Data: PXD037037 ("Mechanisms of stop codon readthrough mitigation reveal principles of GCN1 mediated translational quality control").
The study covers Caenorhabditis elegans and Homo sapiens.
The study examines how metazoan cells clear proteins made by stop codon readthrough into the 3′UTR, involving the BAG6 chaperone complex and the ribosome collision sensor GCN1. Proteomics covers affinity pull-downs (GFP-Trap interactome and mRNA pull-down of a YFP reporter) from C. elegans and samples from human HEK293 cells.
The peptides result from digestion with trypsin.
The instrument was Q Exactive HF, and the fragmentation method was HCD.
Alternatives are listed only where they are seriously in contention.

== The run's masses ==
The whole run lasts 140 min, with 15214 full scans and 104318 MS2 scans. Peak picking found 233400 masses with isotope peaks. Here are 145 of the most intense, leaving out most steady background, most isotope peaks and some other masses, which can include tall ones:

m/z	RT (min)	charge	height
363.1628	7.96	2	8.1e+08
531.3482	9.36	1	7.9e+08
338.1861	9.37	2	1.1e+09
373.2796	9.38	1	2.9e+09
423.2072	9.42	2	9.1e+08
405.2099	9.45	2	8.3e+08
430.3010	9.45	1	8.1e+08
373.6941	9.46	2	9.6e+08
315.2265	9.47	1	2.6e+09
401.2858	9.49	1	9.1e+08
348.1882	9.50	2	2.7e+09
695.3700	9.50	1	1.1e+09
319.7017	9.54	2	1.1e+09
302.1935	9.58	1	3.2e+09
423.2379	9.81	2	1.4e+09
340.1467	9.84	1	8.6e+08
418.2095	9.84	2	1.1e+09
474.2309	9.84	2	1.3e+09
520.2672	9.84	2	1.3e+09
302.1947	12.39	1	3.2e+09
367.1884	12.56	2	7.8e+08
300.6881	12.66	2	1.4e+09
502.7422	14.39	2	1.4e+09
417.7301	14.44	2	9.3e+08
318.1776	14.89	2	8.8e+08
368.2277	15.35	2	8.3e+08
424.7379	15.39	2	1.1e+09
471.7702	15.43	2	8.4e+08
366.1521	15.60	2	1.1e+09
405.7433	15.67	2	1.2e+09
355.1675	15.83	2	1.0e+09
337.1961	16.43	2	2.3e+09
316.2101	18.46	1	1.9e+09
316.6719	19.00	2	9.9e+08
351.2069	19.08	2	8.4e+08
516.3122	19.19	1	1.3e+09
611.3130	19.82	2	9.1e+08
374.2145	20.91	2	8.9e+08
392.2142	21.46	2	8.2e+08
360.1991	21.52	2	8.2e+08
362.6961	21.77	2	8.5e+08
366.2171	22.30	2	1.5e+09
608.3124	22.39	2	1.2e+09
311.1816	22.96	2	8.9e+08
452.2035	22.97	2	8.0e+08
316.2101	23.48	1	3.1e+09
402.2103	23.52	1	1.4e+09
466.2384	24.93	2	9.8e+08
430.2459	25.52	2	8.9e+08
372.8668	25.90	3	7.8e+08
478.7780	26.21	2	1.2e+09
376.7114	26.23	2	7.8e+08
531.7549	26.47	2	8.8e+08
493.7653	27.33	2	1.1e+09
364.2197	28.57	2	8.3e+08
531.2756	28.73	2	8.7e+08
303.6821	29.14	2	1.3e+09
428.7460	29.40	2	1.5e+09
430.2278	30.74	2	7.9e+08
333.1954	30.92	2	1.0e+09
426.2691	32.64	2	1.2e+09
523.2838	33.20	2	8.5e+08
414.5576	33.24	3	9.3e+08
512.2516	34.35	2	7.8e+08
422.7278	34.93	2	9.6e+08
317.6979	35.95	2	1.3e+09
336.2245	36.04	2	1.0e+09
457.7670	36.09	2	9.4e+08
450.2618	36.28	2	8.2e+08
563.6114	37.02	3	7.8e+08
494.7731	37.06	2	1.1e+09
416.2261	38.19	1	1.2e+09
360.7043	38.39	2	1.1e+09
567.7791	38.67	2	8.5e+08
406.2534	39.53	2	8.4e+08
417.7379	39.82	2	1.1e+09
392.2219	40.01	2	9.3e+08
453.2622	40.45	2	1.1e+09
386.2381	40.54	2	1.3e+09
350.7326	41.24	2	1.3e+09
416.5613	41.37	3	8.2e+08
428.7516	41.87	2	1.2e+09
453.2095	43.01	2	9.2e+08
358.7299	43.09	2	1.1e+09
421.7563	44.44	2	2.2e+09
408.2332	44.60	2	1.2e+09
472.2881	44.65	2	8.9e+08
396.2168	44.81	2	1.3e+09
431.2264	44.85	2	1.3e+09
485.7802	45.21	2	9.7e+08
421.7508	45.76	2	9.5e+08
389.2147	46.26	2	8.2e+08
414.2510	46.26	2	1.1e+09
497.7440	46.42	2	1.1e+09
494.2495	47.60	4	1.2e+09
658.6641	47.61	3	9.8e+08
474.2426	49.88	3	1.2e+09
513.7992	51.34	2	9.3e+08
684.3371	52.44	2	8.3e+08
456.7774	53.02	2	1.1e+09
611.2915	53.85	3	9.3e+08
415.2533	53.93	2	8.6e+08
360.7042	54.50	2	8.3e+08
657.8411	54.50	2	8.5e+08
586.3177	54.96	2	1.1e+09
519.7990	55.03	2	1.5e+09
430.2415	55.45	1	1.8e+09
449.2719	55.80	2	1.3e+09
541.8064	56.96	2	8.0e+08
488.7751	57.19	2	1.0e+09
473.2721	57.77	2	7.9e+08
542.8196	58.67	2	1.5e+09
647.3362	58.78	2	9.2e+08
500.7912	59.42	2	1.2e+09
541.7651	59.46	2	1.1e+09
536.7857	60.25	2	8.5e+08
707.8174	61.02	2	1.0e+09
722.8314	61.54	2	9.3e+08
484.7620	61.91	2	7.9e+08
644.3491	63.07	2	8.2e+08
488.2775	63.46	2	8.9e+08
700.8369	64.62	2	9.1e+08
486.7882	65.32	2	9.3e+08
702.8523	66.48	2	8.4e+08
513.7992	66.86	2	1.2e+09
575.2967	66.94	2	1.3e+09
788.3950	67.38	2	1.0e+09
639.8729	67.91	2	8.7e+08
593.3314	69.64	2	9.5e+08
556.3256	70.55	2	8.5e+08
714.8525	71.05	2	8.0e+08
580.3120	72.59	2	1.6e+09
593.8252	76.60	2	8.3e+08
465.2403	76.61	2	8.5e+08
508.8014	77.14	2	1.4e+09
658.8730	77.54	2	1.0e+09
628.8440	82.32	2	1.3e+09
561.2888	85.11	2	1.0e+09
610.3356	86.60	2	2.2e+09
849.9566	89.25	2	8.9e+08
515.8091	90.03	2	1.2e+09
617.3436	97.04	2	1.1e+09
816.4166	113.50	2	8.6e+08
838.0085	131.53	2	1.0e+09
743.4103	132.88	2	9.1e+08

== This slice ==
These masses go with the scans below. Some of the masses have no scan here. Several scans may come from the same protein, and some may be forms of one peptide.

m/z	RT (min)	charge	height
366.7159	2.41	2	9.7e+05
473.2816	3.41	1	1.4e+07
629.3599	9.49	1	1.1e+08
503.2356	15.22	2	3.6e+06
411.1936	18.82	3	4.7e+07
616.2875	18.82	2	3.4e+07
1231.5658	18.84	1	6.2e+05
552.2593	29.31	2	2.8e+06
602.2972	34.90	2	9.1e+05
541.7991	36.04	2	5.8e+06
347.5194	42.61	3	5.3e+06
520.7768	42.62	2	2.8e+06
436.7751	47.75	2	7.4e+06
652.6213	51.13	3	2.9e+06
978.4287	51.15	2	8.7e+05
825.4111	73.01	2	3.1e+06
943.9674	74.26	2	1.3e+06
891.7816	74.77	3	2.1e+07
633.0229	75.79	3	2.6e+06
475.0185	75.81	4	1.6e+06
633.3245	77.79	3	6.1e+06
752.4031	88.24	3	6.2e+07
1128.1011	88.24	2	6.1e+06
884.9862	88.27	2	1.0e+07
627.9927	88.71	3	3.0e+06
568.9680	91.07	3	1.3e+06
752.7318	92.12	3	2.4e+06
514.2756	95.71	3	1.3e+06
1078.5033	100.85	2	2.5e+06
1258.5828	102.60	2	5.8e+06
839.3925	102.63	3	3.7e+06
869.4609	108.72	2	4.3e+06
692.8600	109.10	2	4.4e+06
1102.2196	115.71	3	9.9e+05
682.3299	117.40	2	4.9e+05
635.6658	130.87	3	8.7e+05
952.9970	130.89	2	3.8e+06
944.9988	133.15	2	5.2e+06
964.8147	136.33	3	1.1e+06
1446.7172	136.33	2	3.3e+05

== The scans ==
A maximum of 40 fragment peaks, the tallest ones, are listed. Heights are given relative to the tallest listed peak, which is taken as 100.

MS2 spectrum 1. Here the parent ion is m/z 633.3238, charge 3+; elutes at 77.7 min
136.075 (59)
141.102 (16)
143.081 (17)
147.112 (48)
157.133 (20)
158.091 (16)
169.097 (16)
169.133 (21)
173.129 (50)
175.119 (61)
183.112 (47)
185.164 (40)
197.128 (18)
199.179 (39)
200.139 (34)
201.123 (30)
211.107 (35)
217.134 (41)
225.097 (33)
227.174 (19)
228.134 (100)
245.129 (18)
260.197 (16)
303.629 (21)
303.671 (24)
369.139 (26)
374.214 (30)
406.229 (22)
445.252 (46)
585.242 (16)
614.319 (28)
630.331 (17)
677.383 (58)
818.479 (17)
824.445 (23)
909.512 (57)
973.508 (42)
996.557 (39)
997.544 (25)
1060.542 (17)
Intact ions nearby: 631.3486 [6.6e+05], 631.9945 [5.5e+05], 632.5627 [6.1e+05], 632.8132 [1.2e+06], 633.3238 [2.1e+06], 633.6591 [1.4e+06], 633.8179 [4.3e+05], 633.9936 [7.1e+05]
Ranked matches:
- LNLSC[+57.0215]IHSPVVNELM[+15.9949]R | 90%
Protein: Nucleolar protein 58 (NOP58, Q9Y2X3, Homo sapiens)
Ion assignments:
158.09 y1-NH3
175.12 y1
200.14 a2
211.11 b2-NH3
228.13 b2
909.51 y8-CH4SO
973.51 y8
1060.54 y9

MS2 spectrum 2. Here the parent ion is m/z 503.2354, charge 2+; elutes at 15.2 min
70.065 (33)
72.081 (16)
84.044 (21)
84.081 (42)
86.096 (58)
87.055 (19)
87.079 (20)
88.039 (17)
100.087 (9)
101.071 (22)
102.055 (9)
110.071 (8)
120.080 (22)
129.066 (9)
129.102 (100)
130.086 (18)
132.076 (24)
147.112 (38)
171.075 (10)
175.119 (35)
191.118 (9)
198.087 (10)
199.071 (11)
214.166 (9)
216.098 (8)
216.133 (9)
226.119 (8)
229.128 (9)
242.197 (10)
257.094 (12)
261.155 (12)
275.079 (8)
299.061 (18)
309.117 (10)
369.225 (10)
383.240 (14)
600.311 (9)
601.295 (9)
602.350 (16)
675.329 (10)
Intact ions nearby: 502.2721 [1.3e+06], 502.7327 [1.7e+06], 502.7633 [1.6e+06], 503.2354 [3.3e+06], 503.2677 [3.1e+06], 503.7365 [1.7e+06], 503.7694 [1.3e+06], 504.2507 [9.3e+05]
Ranked matches:
- NC[+57.0215]EVEQVK | 85%
Protein: Phosphatidylserine decarboxylase proenzyme, mitochondrial (PISD, Q9UG56, Homo sapiens)
Ion assignments:
72.08 imm V
84.04 imm E-H2O
84.08 imm K-NH3
87.06 a1
101.07 imm Q
102.06 imm E
129.10 y1-H2O
130.09 y1-NH3
147.11 y1
275.08 b2
602.35 y5

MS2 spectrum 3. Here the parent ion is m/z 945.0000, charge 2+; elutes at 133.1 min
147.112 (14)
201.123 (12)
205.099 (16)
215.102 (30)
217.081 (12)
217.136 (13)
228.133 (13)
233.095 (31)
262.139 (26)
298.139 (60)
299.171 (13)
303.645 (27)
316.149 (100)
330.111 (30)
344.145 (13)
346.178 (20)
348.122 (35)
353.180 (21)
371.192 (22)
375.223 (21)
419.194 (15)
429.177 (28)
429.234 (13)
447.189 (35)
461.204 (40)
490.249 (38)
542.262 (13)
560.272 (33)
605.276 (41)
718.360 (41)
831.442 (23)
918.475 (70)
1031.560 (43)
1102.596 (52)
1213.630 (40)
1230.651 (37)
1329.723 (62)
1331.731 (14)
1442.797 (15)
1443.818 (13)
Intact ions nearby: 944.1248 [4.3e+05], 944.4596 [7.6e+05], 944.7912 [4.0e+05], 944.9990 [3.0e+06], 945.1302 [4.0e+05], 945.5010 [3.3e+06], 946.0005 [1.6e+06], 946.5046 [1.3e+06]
Ranked matches:
- VDTMIVQAISLLDDLDK | 99%
Protein: Nucleolar protein 58 (NOP58, Q9Y2X3, Homo sapiens)
Ion assignments:
147.11 y1
201.12 IS internal
205.10 TM-CO internal
215.10 b2
217.08 DT internal
228.13 VQ internal
233.10 TM internal
262.14 y2
298.14 b3-H2O
299.17 VQA internal
316.15 b3
330.11 DTM-H2O internal
344.15 LDD internal
346.18 TMI internal
348.12 DTM internal
375.22 y3
419.19 a4
429.18 b4-H2O
429.23 SLLD internal
447.19 b4
461.20 DTMI internal
490.25 y4
542.26 b5-H2O
560.27 b5
605.28 y5
718.36 y6
831.44 y7
918.48 y8
1031.56 y9
1102.60 y10
1213.63 y11-NH3
1230.65 y11
1329.72 y12
1442.80 y13

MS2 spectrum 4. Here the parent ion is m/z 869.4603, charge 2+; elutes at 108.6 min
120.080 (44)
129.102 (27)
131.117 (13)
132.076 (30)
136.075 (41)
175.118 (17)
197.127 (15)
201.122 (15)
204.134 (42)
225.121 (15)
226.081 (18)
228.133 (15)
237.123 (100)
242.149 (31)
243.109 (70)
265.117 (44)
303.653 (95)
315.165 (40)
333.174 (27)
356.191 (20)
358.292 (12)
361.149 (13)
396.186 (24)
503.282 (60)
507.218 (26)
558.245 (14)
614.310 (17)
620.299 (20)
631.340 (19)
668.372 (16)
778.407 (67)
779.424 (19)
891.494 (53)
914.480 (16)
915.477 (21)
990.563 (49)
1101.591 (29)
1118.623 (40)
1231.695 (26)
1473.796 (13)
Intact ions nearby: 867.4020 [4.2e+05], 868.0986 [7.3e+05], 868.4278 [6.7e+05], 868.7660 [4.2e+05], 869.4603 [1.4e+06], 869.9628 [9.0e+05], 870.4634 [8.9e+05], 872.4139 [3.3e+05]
Ranked matches:
- TYNQLQVIFQGIEGK | 99%
Protein: Splicing factor Cactin (CACTIN, Q8WUQ7, Homo sapiens)
Ion assignments:
120.08 imm F
129.10 y1-H2O
136.08 imm Y
204.13 y2
228.13 QV internal
237.12 a2
242.15 QL internal
243.11 NQ internal
265.12 b2
315.17 y3-H2O
333.17 y3
356.19 NQL internal
361.15 b3-H2O
503.28 y5
507.22 b4
614.31 y6-NH3
620.30 b5
631.34 y6
778.41 y7
891.49 y8
990.56 y9
1101.59 y10-NH3
1118.62 y10
1231.70 y11
1473.80 y13

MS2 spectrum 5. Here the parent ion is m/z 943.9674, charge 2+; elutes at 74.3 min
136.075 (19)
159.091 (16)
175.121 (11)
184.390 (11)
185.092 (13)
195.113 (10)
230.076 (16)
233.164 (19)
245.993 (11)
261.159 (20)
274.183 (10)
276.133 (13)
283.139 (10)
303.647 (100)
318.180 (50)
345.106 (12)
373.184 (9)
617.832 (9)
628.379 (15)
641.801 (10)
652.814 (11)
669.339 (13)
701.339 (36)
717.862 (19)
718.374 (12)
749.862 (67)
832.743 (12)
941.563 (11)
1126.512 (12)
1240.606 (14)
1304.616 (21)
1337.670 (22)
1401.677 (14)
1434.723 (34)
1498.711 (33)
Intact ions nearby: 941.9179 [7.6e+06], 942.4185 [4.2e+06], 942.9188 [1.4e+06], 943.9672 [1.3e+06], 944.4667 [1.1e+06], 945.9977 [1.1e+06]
Ranked matches:
- IFGAPPPSESM[+15.9949]EGPSLVR | 90%
Protein: Activator of basal transcription 1 (ABT1, Q9ULW3, Homo sapiens)
Ion assignments:
175.12 y1
185.09 PS internal
195.11 PP internal
233.16 a2
261.16 b2
274.18 y2
276.13 FGA internal
318.18 b3
628.38 y6
652.81 y12++
669.34 y13-CH4SO++
701.34 y13++
717.86 y14-CH4SO++
749.86 y14++
1304.62 y12
1337.67 y13-CH4SO
1401.68 y13
1434.72 y14-CH4SO
1498.71 y14

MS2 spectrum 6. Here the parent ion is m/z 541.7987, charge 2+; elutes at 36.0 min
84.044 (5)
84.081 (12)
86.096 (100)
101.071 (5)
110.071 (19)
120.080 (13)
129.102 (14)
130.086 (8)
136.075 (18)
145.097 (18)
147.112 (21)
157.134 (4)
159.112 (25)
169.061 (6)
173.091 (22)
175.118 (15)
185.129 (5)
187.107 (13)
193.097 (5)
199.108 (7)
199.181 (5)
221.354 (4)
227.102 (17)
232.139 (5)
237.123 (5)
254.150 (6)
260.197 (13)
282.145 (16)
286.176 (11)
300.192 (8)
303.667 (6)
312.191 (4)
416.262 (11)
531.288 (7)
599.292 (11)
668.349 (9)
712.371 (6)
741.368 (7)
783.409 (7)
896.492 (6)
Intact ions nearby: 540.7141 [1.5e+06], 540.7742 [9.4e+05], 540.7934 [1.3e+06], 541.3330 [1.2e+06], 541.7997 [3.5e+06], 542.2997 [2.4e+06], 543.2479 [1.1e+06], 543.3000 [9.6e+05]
Ranked matches:
- SVLALTHEGR | 99%
Protein: Prostaglandin F2 receptor negative regulator (PTGFRN, Q9P2B2, Homo sapiens)
Ion assignments:
84.04 imm E-H2O
86.10 imm L/I
110.07 imm H
157.13 LA-CO internal
159.11 a2
175.12 y1
185.13 LA internal
187.11 b2
232.14 y2
286.18 ALT internal
300.19 b3
599.29 y5
712.37 y6
783.41 y7
896.49 y8

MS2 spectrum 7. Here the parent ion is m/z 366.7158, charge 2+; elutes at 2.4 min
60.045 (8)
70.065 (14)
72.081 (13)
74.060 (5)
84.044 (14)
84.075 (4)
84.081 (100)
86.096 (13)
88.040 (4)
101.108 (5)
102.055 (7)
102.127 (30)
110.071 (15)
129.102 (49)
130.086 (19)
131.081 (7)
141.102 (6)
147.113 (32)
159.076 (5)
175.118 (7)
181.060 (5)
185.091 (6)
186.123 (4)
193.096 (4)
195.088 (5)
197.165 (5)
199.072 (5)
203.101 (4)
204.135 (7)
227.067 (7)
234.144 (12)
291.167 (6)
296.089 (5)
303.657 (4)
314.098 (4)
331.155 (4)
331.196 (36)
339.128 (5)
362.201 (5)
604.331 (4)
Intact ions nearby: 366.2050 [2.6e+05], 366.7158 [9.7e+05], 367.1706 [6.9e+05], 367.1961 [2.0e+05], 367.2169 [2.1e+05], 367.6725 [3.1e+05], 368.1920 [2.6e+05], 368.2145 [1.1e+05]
Ranked matches:
- KLEASGK | 99%
Protein: Splicing factor Cactin (CACTIN, Q8WUQ7, Homo sapiens)
Ion assignments:
60.05 imm S
84.04 imm E-H2O
84.08 imm K-NH3
86.10 imm L/I
101.11 a1
102.06 imm E
129.10 y1-H2O
130.09 y1-NH3
147.11 y1
186.12 y2-H2O
204.14 y2
291.17 y3
362.20 y4
604.33 y6

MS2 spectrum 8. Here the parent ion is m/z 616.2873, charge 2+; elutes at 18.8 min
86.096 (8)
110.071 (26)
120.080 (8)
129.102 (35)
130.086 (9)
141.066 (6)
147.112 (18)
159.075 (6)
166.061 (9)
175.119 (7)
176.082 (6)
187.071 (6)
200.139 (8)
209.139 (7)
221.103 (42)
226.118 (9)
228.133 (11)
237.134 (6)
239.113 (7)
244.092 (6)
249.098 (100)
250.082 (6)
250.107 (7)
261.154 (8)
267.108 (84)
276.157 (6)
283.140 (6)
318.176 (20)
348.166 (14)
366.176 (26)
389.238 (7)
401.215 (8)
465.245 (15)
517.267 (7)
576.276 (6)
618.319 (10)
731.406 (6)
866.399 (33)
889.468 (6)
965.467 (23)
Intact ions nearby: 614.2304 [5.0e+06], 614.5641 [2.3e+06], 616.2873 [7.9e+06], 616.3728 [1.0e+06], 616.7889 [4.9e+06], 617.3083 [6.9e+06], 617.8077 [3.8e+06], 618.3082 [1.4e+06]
Ranked matches:
- EHVGTDQFGNK | 99%
Protein: NADH dehydrogenase [ubiquinone] 1 alpha subcomplex assembly factor 2 (NDUFAF2, Q8N183, Homo sapiens)
Ion assignments:
110.07 imm H
120.08 imm F
129.10 y1-H2O
130.09 y1-NH3
141.07 GT-H2O internal
147.11 y1
159.08 GT internal
209.14 HV-CO internal
237.13 HV internal
239.11 a2
244.09 DQ internal
249.10 b2-H2O
261.15 y2
267.11 b2
318.18 y3
348.17 b3-H2O
366.18 b3
465.25 y4
576.28 y5-NH3
866.40 y8
965.47 y9

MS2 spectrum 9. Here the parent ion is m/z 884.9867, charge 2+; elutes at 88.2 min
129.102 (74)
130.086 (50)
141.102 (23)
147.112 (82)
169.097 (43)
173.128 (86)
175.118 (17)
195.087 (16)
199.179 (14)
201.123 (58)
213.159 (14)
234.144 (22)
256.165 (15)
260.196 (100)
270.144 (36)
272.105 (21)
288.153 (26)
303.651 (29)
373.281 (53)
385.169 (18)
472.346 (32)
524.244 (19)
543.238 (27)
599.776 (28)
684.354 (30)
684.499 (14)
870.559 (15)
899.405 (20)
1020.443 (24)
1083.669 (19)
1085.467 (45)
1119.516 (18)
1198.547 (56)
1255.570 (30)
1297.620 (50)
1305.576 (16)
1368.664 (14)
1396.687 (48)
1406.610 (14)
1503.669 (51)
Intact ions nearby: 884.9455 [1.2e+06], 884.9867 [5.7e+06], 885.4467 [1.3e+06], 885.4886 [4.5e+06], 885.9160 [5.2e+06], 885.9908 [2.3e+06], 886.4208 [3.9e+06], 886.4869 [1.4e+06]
Ranked matches:
- GTMTTGHNVADLVVILK | 99%
Protein: Interleukin enhancer-binding factor 2 (ILF2, Q12905, Homo sapiens)
Ion assignments:
129.10 y1-H2O
130.09 y1-NH3
147.11 y1
195.09 GH internal
213.16 LV internal
260.20 y2
272.11 b3-H2O
373.28 y3
472.35 y4
543.24 b11++
599.78 b12++
684.50 y6
870.56 y8
899.41 b9
1083.67 y10
1085.47 b11
1198.55 b12
1297.62 b13
1396.69 b14
Probable second peptide in the scan: APVPTGEVYFADSFDR, 2+, precursor 885.92. Ions: b2 169.10, y1 175.12, y4 524.24, y8 1020.44, y11 1305.58, y12 1406.61, y13 1503.67

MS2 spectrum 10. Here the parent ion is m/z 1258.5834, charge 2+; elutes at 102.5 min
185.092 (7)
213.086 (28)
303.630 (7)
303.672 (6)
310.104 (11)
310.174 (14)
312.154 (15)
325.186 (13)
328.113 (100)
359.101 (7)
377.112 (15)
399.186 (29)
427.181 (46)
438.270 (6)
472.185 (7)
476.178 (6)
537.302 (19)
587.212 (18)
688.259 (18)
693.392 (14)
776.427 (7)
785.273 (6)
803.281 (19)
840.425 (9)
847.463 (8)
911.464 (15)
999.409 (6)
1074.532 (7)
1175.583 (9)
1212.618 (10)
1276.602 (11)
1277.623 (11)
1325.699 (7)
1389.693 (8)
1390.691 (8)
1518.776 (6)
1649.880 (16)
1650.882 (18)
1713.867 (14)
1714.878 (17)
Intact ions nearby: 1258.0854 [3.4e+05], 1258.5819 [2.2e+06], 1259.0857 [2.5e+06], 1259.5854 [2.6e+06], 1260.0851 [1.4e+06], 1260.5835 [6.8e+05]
Ranked matches:
- DPDVC[+57.0215]TDPVQLTTYAM[+15.9949]GVNIYK | 99%
Protein: Large ribosomal subunit protein mL54 (MRPL54, Q6P161, Homo sapiens)
Ion assignments:
185.09 a2
213.09 b2
310.10 b3-H2O
310.17 y2
312.15 PDV internal
325.19 PVQ internal
328.11 b3
359.10 C[+57.0215]TD-H2O internal
377.11 C[+57.0215]TD internal
399.19 a4
427.18 b4
438.27 PVQL internal
472.19 PDVC[+57.0215] internal
476.18 DVC[+57.0215]T internal
537.30 y4
587.21 b5
688.26 b6
693.39 y6
776.43 y7-CH4SO
785.27 b7-H2O
803.28 b7
840.43 y7
847.46 y8-CH4SO
911.46 y8
999.41 b9
1074.53 y9
1175.58 y10
1212.62 y11-CH4SO
1325.70 y12-CH4SO
1389.69 y12
1390.69 y12 M+1
1649.88 y15-CH4SO
1650.88 y15-CH4SO M+1

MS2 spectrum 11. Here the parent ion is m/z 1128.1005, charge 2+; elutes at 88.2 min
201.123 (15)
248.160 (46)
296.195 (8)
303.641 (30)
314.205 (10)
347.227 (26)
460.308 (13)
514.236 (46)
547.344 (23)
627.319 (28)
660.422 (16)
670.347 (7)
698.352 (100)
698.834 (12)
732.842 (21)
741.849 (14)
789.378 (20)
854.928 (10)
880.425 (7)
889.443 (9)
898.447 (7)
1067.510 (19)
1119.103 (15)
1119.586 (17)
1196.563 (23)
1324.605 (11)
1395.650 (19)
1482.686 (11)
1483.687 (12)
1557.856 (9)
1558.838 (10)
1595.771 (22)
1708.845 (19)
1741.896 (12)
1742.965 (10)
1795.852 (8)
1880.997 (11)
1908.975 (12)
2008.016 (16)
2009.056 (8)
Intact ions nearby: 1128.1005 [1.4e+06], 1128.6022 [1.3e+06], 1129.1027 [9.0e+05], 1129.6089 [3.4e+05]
Ranked matches:
- RNQDLAPNSAEQASILSLVTK | 99%
Protein: Interleukin enhancer-binding factor 2 (ILF2, Q12905, Homo sapiens)
Ion assignments:
201.12 SI internal
248.16 y2
296.20 SIL-H2O internal
314.21 SIL internal
347.23 y3
460.31 y4
514.24 b4
547.34 y5
627.32 b5
660.42 y6
698.35 b6
732.84 b14-H2O++
741.85 b14++
789.38 b15-H2O++
854.93 b16++
889.44 b17-H2O++
898.45 b17++
1067.51 b10
1119.10 p-H2O++
1119.59 p-NH3++
1196.56 b11
1324.61 b12
1395.65 b13
1482.69 b14
1483.69 b14 M+1
1557.86 y15
1595.77 b15
1708.85 b16
1908.98 b18
2008.02 b19

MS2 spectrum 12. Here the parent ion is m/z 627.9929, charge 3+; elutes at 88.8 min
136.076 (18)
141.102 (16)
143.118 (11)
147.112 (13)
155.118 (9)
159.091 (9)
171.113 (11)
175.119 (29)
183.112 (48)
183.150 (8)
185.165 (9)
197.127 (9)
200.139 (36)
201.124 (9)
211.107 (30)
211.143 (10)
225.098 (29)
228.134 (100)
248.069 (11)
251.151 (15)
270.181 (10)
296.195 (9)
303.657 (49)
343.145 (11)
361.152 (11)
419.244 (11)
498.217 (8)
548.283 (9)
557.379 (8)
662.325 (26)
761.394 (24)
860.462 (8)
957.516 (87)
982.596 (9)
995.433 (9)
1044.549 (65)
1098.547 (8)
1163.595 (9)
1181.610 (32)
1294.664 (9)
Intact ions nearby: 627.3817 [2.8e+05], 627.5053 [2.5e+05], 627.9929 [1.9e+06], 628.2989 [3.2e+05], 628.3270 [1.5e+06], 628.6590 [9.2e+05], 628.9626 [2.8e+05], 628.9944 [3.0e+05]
Relative to scan 1, this peptide measures about 15.99 Da lighter. Shared peaks include scan 1's b2 and y1. Shifted by that mass: scan 1's y8 to 957.52, y9 to 1044.55.
Ranked matches:
- LNLSC[+57.0215]IHSPVVNELMR | 99%
Protein: Nucleolar protein 58 (NOP58, Q9Y2X3, Homo sapiens)
Ion assignments:
175.12 y1
183.11 LS-H2O internal
197.13 PV internal
200.14 a2
201.12 LS internal
211.11 b2-NH3
225.10 HS internal
228.13 b2
248.07 SC[+57.0215] internal
251.15 IH internal
296.20 PVV internal
343.15 LSC[+57.0215]-H2O internal
361.15 LSC[+57.0215] internal
419.24 y3
548.28 y4
662.33 y5
761.39 y6
860.46 y7
957.52 y8
1044.55 y9
1163.60 y10-H2O
1181.61 y10

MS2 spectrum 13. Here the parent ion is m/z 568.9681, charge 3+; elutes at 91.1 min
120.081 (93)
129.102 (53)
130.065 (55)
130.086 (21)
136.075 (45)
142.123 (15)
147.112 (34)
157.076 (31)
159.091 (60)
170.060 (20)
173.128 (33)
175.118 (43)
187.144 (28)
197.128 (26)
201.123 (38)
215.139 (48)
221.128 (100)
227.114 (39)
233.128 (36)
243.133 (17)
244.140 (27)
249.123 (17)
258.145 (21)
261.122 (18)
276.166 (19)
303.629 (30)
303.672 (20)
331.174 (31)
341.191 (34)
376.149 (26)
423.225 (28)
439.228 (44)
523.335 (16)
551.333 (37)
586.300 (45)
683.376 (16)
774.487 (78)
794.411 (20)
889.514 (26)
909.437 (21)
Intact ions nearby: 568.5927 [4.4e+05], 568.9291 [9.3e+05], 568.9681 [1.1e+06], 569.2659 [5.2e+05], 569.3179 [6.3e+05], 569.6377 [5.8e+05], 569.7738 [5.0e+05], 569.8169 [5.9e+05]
Ranked matches:
- SRPPLQDDLLFFEK | 99%
Protein: Mitochondrial fission regulator 1 (MTFR1, Q15390, Homo sapiens)
Ion assignments:
120.08 imm F
129.10 y1-H2O
130.09 y1-NH3
147.11 y1
227.11 b2-NH3
244.14 b2
258.15 y2-H2O
276.17 b5++
341.19 b3
423.23 y3
523.34 a5
551.33 b5
683.38 y5
794.41 b7
909.44 b8

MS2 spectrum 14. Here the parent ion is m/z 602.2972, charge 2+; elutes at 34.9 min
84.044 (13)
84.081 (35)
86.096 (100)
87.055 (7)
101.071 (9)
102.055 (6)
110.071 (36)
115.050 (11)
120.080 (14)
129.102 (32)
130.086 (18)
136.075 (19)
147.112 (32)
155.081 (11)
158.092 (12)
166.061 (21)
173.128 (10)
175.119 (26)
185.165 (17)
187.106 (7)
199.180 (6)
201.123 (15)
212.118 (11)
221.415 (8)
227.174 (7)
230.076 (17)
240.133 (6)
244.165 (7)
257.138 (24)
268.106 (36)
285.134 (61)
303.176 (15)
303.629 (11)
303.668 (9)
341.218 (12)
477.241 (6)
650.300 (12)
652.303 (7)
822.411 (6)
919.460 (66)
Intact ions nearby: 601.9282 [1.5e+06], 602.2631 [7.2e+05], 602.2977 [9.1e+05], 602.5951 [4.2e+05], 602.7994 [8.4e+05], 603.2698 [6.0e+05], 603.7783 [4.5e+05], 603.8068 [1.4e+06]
Ranked matches:
- FHPGLGYEQR | 85%
Protein: Prostaglandin F2 receptor negative regulator (PTGFRN, Q9P2B2, Homo sapiens)
Ion assignments:
84.04 imm E-H2O
86.10 imm L/I
101.07 imm Q
102.06 imm E
110.07 imm H
120.08 imm F
136.08 imm Y
155.08 PG internal
158.09 y1-NH3
175.12 y1
257.14 a2
285.13 b2
303.18 y2
652.30 y5
822.41 y7
919.46 y8

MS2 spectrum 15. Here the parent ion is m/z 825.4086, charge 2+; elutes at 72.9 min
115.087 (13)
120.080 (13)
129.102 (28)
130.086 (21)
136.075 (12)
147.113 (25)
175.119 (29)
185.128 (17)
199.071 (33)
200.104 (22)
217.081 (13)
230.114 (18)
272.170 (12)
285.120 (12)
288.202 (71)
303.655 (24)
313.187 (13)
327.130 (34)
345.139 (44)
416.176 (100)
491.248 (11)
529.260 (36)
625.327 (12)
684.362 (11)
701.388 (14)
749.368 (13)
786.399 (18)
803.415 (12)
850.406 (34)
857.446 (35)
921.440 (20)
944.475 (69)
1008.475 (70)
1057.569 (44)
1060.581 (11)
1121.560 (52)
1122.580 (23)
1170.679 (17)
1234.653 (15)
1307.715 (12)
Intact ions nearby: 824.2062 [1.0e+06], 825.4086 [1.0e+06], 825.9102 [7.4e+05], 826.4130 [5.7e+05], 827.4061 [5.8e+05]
Ranked matches:
- DTQALLSATQAM[+15.9949]DLR | 99%
Protein: Solute carrier family 26 member 6 (SLC26A6, Q9BXS9, Homo sapiens)
Ion assignments:
175.12 y1
185.13 AL internal
199.07 b2-H2O
200.10 QA internal
217.08 b2
230.11 TQ internal
288.20 y2
313.19 QAL internal
327.13 b3-H2O
345.14 b3
416.18 b4
529.26 b5
850.41 y7
857.45 y8-CH4SO
921.44 y8
944.48 y9-CH4SO
1008.48 y9
1121.56 y10
1234.65 y11

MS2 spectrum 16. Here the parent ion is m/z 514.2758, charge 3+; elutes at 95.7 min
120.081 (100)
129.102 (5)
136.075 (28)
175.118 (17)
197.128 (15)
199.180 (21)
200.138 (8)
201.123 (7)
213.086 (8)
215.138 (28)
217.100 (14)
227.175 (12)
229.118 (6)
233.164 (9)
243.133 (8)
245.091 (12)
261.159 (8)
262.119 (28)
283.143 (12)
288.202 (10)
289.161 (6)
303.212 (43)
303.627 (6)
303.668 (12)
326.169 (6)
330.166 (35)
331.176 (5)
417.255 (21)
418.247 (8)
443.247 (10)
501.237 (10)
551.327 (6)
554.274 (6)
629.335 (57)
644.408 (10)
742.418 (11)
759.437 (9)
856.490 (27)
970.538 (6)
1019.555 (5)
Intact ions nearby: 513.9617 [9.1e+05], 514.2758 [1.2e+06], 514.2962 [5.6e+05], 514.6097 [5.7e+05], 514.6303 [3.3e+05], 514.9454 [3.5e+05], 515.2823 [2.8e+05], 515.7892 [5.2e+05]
Ranked matches:
- FNIFYPDLIDKR | 99%
Protein: Splicing factor Cactin (CACTIN, Q8WUQ7, Homo sapiens)
Ion assignments:
120.08 imm F
136.08 imm Y
175.12 y1
199.18 LI-CO internal
201.12 DL-CO internal
213.09 PD internal
227.18 LI internal
229.12 DL internal
233.16 IF-CO internal
245.09 b2-NH3
261.16 IF internal
262.12 b2
303.21 y2
326.17 PDL internal
418.25 y3
644.41 y5
742.42 y6-NH3
759.44 y6
856.49 y7
1019.56 y8

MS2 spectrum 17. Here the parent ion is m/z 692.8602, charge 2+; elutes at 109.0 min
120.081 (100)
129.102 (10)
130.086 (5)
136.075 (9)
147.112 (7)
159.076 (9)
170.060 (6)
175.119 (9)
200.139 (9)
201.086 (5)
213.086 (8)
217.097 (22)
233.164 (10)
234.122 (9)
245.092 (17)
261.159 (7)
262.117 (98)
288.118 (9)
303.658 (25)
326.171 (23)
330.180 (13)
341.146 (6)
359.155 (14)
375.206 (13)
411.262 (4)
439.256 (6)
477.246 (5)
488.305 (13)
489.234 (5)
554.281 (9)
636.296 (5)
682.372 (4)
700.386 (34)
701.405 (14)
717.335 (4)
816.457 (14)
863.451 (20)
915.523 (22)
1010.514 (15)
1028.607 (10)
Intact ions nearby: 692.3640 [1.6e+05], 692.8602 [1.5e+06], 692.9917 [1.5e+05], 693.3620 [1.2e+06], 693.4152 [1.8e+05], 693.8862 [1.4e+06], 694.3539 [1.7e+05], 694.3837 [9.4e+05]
Relative to scan 16, this peptide measures about 156.10 Da lighter. Shared peaks include that scan's b2. Moved by the same mass: that scan's y2 to 147.11 (y1 here), y5 to 488.31 (y4 here), y7 to 700.39 (y6 here), y8 to 863.45 (y7 here).
Ranked matches:
- FNIFYPDLIDK | 99%
Protein: Splicing factor Cactin (CACTIN, Q8WUQ7, Homo sapiens)
Ion assignments:
120.08 imm F
129.10 y1-H2O
130.09 y1-NH3
136.08 imm Y
147.11 y1
213.09 PD internal
233.16 IF-CO internal
234.12 a2
245.09 b2-NH3
261.16 IF internal
262.12 b2
326.17 PDL internal
375.21 b3
439.26 PDLI internal
488.31 y4
489.23 YPDL internal
554.28 PDLID internal
682.37 y6-H2O
700.39 y6
863.45 y7
1010.51 b8

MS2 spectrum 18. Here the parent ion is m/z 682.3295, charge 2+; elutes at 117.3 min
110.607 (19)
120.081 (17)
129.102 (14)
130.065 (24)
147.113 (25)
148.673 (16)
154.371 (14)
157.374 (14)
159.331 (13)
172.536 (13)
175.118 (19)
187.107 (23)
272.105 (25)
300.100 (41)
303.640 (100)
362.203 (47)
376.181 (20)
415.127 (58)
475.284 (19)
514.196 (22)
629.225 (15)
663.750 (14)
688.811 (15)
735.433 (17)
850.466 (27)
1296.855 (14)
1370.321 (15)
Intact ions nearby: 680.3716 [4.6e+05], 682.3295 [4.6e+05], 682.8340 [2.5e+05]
Ranked matches:
- C[+39.9949]GVDVDFLISQK | 70%
Protein: Solute carrier family 26 member 6 (SLC26A6, Q9BXS9, Homo sapiens), if the peptide is right
Ion assignments:
120.08 imm F
129.10 y1-H2O
147.11 y1
272.11 a3
300.10 b3
362.20 y3
415.13 b4
475.28 y4
514.20 b5
629.23 b6
735.43 y6
850.47 y7

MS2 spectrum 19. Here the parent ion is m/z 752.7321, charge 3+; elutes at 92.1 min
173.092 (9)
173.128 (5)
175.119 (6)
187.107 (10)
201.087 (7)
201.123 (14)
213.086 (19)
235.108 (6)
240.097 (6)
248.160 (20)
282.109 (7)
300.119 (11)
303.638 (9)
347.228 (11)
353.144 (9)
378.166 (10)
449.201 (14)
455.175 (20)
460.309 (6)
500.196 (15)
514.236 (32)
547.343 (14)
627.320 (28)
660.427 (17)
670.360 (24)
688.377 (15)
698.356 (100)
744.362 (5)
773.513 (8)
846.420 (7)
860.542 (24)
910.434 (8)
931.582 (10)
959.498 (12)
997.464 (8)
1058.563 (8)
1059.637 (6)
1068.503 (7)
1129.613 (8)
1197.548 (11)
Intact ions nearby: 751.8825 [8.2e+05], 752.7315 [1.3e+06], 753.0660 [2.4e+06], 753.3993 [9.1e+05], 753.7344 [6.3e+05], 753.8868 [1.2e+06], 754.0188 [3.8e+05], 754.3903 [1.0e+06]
Compared with scan 11, the neutral mass is about 0.99 Da heavier. Shared peaks include scan 11's b4, b5, b6, y2, y3, y4, y5 and y6. Shifted by that mass: that scan's b10 to 1068.50, b11 to 1197.55.
Ranked matches:
- RNQDLAPN[+0.9840]SAEQASILSLVTK | 98%
Protein: Interleukin enhancer-binding factor 2 (ILF2, Q12905, Homo sapiens)
Ion assignments:
173.09 AE-CO internal
173.13 SI-CO internal
201.09 AE internal
201.12 SI internal
213.09 PN[+0.9840] internal
248.16 y2
282.11 PN[+0.9840]S-H2O internal
300.12 PN[+0.9840]S internal
347.23 y3
460.31 y4
500.20 PN[+0.9840]SAE internal
514.24 b4
547.34 y5
627.32 b5
660.43 y6
670.36 a6
698.36 b6
773.51 y7
846.42 b16-H2O++
860.54 y8
910.43 b8
931.58 y9
997.46 b9
1059.64 y10
1068.50 b10
1197.55 b11

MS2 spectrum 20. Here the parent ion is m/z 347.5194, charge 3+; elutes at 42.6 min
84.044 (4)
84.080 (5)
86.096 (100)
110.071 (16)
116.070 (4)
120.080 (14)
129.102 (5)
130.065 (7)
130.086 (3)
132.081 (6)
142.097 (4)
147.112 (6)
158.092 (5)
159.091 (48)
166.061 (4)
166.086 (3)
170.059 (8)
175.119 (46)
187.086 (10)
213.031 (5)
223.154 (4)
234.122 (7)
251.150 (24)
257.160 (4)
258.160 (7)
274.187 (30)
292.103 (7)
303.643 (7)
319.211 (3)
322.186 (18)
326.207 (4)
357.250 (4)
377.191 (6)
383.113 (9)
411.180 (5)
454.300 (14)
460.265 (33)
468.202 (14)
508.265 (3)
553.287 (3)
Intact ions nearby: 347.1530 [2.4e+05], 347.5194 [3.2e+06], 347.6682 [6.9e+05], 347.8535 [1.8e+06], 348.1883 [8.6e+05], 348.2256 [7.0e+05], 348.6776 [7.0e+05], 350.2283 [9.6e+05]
Ranked matches:
- LHC[+57.0215]GLWVR | 99%
Protein: Large ribosomal subunit protein bL35m (MRPL35, Q9NZE8, Homo sapiens)
Ion assignments:
86.10 imm L/I
110.07 imm H
158.09 y1-NH3
159.09 imm W
175.12 y1
223.15 a2
251.15 b2
257.16 y2-NH3
274.19 y2
411.18 b3
460.27 y3
468.20 b4

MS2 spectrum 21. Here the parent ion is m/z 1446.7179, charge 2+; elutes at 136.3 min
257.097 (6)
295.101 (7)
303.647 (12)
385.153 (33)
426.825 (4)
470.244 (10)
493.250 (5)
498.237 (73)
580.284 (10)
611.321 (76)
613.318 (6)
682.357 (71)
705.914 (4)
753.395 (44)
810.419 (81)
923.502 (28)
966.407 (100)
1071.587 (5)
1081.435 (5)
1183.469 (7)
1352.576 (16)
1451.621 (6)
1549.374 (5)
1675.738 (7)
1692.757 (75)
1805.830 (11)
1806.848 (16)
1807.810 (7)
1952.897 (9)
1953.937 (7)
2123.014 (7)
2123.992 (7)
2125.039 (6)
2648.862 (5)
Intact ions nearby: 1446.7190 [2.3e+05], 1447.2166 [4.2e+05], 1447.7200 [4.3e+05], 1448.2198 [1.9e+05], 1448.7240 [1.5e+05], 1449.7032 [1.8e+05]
Ranked matches:
- C[+57.0215]LQILAAGLFLPGSVGITDPC[+57.0215]ESGNFR | 90%
Protein: Interleukin enhancer-binding factor 2 (ILF2, Q12905, Homo sapiens)
Ion assignments:
385.15 b3-NH3
493.25 y4
498.24 b4-NH3
580.28 y5
611.32 b5-NH3
682.36 b6-NH3
753.40 b7-NH3
810.42 b8-NH3
923.50 b9-NH3
966.41 y8
1081.44 y9
1352.58 y12
1675.74 y16-NH3
1692.76 y16
1805.83 y17
1806.85 y17 M+1
1952.90 y18
2123.01 y20

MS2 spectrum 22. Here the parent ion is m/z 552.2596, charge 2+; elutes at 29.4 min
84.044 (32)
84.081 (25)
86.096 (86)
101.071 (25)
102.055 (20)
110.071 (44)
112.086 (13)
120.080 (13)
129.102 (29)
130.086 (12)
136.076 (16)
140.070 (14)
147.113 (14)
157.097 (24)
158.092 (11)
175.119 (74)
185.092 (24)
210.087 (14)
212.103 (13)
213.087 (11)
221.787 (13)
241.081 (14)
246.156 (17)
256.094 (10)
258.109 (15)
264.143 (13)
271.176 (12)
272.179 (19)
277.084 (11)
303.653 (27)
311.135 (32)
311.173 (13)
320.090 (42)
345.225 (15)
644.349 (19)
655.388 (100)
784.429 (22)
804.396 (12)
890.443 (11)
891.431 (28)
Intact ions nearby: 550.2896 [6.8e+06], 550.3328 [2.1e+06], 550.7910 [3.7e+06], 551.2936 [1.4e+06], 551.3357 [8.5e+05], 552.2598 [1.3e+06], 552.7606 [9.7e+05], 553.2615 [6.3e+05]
Ranked matches:
- DGM[+15.9949]EPNVVAR | 99%
Protein: Protein C3orf33 (C3orf33, Q6P1S2, Homo sapiens)
Ion assignments:
84.04 imm E-H2O
102.06 imm E
112.09 imm R-NH3
158.09 y1-NH3
175.12 y1
246.16 y2
256.09 b3-CH4SO
311.17 PNV internal
320.09 b3
345.23 y3
655.39 y6
784.43 y7

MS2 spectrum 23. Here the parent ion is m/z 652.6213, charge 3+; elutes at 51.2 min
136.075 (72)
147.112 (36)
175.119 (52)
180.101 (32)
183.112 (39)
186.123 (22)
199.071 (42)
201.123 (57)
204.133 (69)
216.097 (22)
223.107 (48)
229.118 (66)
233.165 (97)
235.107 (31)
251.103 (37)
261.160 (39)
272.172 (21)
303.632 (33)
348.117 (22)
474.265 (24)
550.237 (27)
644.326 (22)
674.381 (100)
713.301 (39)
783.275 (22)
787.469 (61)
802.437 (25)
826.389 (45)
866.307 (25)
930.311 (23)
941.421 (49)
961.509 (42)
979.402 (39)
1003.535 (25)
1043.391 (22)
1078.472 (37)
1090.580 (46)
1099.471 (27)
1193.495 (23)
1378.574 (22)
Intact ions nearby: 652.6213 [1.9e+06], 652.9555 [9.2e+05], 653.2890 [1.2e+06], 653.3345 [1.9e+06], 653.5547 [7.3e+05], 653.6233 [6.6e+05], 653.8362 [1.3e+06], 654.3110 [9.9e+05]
Ranked matches:
- LDSYVNADHDLYC[+57.0215]NTR | 99%
Protein: Gem-associated protein 8 (GEMIN8, Q9NWZ8, Homo sapiens)
Ion assignments:
136.08 imm Y
175.12 y1
201.12 a2
229.12 b2
550.24 y4
713.30 y5
826.39 y6
1078.47 y8
1193.50 y9
1378.57 y11
Probable second peptide in the scan: QSSSEISLAVER, 2+, precursor 653.33. Ions: b2 216.10, y4 474.27, y6 674.38, y7 787.47, y9 1003.54

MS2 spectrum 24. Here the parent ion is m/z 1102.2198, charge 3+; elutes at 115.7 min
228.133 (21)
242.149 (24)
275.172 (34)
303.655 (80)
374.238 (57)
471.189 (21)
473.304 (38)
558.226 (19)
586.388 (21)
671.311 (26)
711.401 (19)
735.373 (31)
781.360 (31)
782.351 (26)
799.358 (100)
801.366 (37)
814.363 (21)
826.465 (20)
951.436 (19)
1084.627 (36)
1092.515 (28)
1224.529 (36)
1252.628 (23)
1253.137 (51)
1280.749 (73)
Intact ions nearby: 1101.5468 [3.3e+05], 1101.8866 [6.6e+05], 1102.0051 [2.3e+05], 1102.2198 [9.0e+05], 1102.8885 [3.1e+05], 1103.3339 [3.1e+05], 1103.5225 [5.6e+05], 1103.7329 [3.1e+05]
Ranked matches:
- SPPM[+15.9949]ELQPPVSPQQSEC[+57.0215]NPVGALQELVVQK selected as M+2 | 85%
Protein: RISC-loading complex subunit TARBP2 (TARBP2, Q15633, Homo sapiens)
Ion assignments:
228.13 VQ internal
242.15 LQ internal
275.17 y2
374.24 y3
471.19 PPM[+15.9949]E internal
473.30 y4
558.23 b5
586.39 y5
671.31 b6
781.36 b7-H2O
799.36 b7
826.47 y7-NH3
1084.63 y10
1092.52 b10
1252.63 y23++
1253.14 y23++ M+1
1280.75 y12

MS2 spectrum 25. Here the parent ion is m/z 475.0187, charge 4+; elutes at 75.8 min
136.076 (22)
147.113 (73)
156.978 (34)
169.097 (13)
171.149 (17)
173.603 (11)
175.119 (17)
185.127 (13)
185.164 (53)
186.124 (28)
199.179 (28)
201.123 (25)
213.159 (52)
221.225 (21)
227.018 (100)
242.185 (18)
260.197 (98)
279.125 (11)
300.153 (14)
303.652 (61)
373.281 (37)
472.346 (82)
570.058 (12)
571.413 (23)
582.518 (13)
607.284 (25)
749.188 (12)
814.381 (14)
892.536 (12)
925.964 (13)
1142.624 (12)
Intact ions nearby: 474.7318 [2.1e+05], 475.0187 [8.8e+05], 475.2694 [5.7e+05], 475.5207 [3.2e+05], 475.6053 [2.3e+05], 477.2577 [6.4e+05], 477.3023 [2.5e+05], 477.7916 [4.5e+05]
Relative to scan 9, the neutral mass is about 128.09 Da heavier. Shared peaks include that scan's y1, y2, y3 and y4. Moved by the same mass, divided by the ion's charge: that scan's b11++ to 607.28 (b12++ here).
Ranked matches:
- KGTMTTGHNVADLVVILK | 90%
Protein: Interleukin enhancer-binding factor 2 (ILF2, Q12905, Homo sapiens)
Ion assignments:
147.11 y1
169.10 b2-NH3
185.16 LV-CO internal
186.12 b2
213.16 LV internal
242.19 y2-H2O
260.20 y2
300.15 ADL internal
373.28 y3
472.35 y4
571.41 y5
607.28 b12++
814.38 b8

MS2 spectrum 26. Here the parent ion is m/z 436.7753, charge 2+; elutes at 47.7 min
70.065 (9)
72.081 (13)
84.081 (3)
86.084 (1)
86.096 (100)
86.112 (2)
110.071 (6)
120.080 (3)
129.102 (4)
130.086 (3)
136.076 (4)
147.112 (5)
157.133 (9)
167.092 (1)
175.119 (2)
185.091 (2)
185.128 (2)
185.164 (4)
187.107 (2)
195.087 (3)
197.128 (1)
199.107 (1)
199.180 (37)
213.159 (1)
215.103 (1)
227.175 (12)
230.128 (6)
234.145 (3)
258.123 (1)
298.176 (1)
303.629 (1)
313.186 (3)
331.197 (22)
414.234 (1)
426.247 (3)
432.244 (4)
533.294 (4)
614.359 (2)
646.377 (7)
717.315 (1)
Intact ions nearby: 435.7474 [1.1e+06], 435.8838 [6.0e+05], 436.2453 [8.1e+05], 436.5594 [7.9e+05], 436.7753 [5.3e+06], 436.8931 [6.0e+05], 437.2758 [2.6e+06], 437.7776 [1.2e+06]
Ranked matches:
- LLLTTPSK | 99%
Protein: Slit homolog 2 protein (SLIT2, O94813, Homo sapiens)
Ion assignments:
70.07 imm P
84.08 imm K-NH3
86.10 imm L/I
129.10 y1-H2O
130.09 y1-NH3
147.11 y1
185.09 PS internal
199.11 TP internal
199.18 a2
227.18 b2
234.15 y2
313.19 y3-H2O
331.20 y3
414.23 y4-H2O
432.24 y4
533.29 y5
646.38 y6

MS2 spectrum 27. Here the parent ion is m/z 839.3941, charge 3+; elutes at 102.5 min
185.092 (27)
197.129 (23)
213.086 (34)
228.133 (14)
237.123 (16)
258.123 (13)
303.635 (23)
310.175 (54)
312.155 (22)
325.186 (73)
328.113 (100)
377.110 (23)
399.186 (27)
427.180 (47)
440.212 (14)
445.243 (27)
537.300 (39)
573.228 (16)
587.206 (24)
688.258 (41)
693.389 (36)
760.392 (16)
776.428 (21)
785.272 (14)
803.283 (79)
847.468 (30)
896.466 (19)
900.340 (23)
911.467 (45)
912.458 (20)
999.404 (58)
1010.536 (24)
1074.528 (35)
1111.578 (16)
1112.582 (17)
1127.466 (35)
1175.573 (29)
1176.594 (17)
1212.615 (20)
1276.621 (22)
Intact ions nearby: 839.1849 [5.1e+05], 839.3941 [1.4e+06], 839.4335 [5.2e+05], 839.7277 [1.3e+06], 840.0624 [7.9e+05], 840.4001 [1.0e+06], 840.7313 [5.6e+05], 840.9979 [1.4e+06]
Same neutral mass as scan 10, at another charge and at about the same time. Recurring here: scan 10's b7, b9, y2, y4, y6, y8, y9 and y10.
Ranked matches:
- DPDVC[+57.0215]TDPVQLTTYAM[+15.9949]GVNIYK | 98%
Protein: Large ribosomal subunit protein mL54 (MRPL54, Q6P161, Homo sapiens)
Ion assignments:
185.09 a2
197.13 PV internal
213.09 b2
228.13 VQ internal
310.18 y2
312.16 PDV internal
325.19 PVQ internal
328.11 b3
377.11 C[+57.0215]TD internal
399.19 a4
427.18 b4
440.21 DPVQ internal
537.30 y4
573.23 PDVC[+57.0215]T internal
587.21 b5
688.26 b6
693.39 y6
776.43 y7-CH4SO
785.27 b7-H2O
803.28 b7
847.47 y8-CH4SO
900.34 b8
911.47 y8
999.40 b9
1074.53 y9
1111.58 y10-CH4SO
1112.58 y10-CH4SO M+1
1127.47 b10
1175.57 y10
1212.62 y11-CH4SO
1276.62 y11

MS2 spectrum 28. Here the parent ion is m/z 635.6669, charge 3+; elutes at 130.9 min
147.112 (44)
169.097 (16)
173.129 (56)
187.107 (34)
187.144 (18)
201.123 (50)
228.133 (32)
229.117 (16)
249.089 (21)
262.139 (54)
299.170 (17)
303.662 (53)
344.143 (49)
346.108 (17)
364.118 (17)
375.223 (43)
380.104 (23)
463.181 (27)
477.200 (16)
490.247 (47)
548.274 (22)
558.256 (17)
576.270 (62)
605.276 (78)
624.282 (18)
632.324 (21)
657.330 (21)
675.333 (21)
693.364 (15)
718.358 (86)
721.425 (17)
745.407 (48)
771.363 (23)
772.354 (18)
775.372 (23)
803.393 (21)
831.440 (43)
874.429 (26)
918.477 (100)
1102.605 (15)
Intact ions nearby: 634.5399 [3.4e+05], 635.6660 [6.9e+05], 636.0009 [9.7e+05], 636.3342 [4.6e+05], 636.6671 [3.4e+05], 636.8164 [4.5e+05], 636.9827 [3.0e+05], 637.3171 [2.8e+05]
Against scan 3, the neutral mass is about 15.99 Da heavier. Shared peaks include that scan's y2, y3, y4, y5, y6, y7, y8 and y10. Shifted by that mass: that scan's b4 to 463.18, b5 to 576.27.
Ranked matches:
- VDTM[+15.9949]IVQAISLLDDLDK | 99%
Protein: Nucleolar protein 58 (NOP58, Q9Y2X3, Homo sapiens)
Ion assignments:
147.11 y1
173.13 IS-CO internal
187.11 a2
201.12 IS internal
228.13 VQ internal
229.12 LD internal
249.09 TM[+15.9949] internal
262.14 y2
299.17 VQA internal
344.14 LDD internal
346.11 DTM[+15.9949]-H2O internal
364.12 DTM[+15.9949] internal
375.22 y3
463.18 b4
477.20 DTM[+15.9949]I internal
490.25 y4
548.27 a5
558.26 b5-H2O
576.27 b5
605.28 y5
657.33 b6-H2O
675.33 b6
718.36 y6
803.39 b7
831.44 y7
874.43 b8
918.48 y8
1102.61 y10

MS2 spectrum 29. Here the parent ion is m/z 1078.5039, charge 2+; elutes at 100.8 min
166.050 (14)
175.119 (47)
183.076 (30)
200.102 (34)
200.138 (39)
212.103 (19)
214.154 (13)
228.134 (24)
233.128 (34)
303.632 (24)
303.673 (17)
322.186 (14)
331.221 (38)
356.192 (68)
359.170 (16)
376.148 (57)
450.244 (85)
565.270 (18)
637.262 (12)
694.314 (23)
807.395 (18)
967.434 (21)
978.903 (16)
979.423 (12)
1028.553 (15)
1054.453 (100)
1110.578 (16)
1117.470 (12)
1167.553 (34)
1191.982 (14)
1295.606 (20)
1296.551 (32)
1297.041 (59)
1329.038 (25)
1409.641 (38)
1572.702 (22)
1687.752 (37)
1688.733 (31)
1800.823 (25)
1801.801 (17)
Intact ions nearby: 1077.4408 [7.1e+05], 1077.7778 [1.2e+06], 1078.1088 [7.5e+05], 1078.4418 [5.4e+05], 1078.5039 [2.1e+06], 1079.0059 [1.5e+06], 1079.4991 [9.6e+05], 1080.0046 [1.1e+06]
Ranked matches:
- NLQLDYNQISC[+57.0215]IEDGAFR | 99%
Protein: Slit homolog 2 protein (SLIT2, O94813, Homo sapiens)
Ion assignments:
175.12 y1
200.14 a2
228.13 b2
322.19 y2
356.19 b3
450.24 y4
565.27 y5
694.31 y6
807.40 y7
967.43 y8
1054.45 y9
1167.55 y10
1295.61 y11
1409.64 y12
1572.70 y13
1687.75 y14
1688.73 b14-H2O
1800.82 y15

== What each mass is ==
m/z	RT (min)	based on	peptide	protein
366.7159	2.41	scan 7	KLEASGK	CACTIN
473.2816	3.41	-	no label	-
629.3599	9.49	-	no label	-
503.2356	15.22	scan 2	NC[+57.0215]EVEQVK	PISD
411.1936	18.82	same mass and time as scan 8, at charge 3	EHVGTDQFGNK	NDUFAF2
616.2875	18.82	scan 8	EHVGTDQFGNK	NDUFAF2
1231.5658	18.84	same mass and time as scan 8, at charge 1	EHVGTDQFGNK	NDUFAF2
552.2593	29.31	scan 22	DGM[+15.9949]EPNVVAR	C3orf33
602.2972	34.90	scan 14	FHPGLGYEQR	PTGFRN
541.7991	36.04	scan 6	SVLALTHEGR	PTGFRN
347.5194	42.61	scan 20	LHC[+57.0215]GLWVR	MRPL35
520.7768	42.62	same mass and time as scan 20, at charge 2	LHC[+57.0215]GLWVR	MRPL35
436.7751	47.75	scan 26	LLLTTPSK	SLIT2
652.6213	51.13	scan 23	LDSYVNADHDLYC[+57.0215]NTR	GEMIN8
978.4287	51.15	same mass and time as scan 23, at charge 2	LDSYVNADHDLYC[+57.0215]NTR	GEMIN8
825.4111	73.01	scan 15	DTQALLSATQAM[+15.9949]DLR	SLC26A6
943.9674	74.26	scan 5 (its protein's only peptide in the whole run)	IFGAPPPSESM[+15.9949]EGPSLVR	ABT1 (rests on one peptide)
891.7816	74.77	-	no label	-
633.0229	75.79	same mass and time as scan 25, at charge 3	KGTMTTGHNVADLVVILK	ILF2
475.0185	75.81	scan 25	KGTMTTGHNVADLVVILK	ILF2
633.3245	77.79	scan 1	LNLSC[+57.0215]IHSPVVNELM[+15.9949]R	NOP58
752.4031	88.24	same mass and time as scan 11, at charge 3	RNQDLAPNSAEQASILSLVTK	ILF2
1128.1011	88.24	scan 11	RNQDLAPNSAEQASILSLVTK	ILF2
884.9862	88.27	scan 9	GTMTTGHNVADLVVILK	ILF2
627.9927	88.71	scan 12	LNLSC[+57.0215]IHSPVVNELMR	NOP58
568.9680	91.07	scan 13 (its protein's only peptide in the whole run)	SRPPLQDDLLFFEK	MTFR1 (rests on one peptide)
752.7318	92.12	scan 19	RNQDLAPN[+0.9840]SAEQASILSLVTK	ILF2
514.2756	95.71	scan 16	FNIFYPDLIDKR	CACTIN
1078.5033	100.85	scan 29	NLQLDYNQISC[+57.0215]IEDGAFR	SLIT2
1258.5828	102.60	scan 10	DPDVC[+57.0215]TDPVQLTTYAM[+15.9949]GVNIYK	MRPL54
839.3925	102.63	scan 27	DPDVC[+57.0215]TDPVQLTTYAM[+15.9949]GVNIYK	MRPL54
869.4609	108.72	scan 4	TYNQLQVIFQGIEGK	CACTIN
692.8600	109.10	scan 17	FNIFYPDLIDK	CACTIN
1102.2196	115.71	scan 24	SPPM[+15.9949]ELQPPVSPQQSEC[+57.0215]NPVGALQELVVQK selected as M+2	TARBP2
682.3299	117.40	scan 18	C[+39.9949]GVDVDFLISQK (uncertain)	SLC26A6, if the peptide is right
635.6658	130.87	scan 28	VDTM[+15.9949]IVQAISLLDDLDK	NOP58
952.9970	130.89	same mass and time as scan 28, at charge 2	VDTM[+15.9949]IVQAISLLDDLDK	NOP58
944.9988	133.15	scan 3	VDTMIVQAISLLDDLDK	NOP58
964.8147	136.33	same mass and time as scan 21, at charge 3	C[+57.0215]LQILAAGLFLPGSVGITDPC[+57.0215]ESGNFR	ILF2
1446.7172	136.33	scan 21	C[+57.0215]LQILAAGLFLPGSVGITDPC[+57.0215]ESGNFR	ILF2

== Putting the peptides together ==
- Scans 1, 3, 12 and 28: 2 peptides of Nucleolar protein 58 (NOP58, Q9Y2X3, Homo sapiens). These scans cover residues 102-117 and 158-174 of its 529 residues.
- Scans 4, 7, 16 and 17: 4 peptides of Splicing factor Cactin (CACTIN, Q8WUQ7, Homo sapiens). These scans cover residues 379-385, 410-424 and 678-689 of its 758 residues.
- Scans 6 and 14: 2 peptides of Prostaglandin F2 receptor negative regulator (PTGFRN, Q9P2B2, Homo sapiens). These scans cover residues 195-214 of its 879 residues.
- Scans 9, 11, 19, 21 and 25: 4 peptides of Interleukin enhancer-binding factor 2 (ILF2, Q12905, Homo sapiens). These scans cover residues 60-80, 110-127 and 271-297 of its 390 residues.
- Scans 26 and 29: 2 peptides of Slit homolog 2 protein (SLIT2, O94813, Homo sapiens). These scans cover residues 155-172 and 896-903 of its 1529 residues.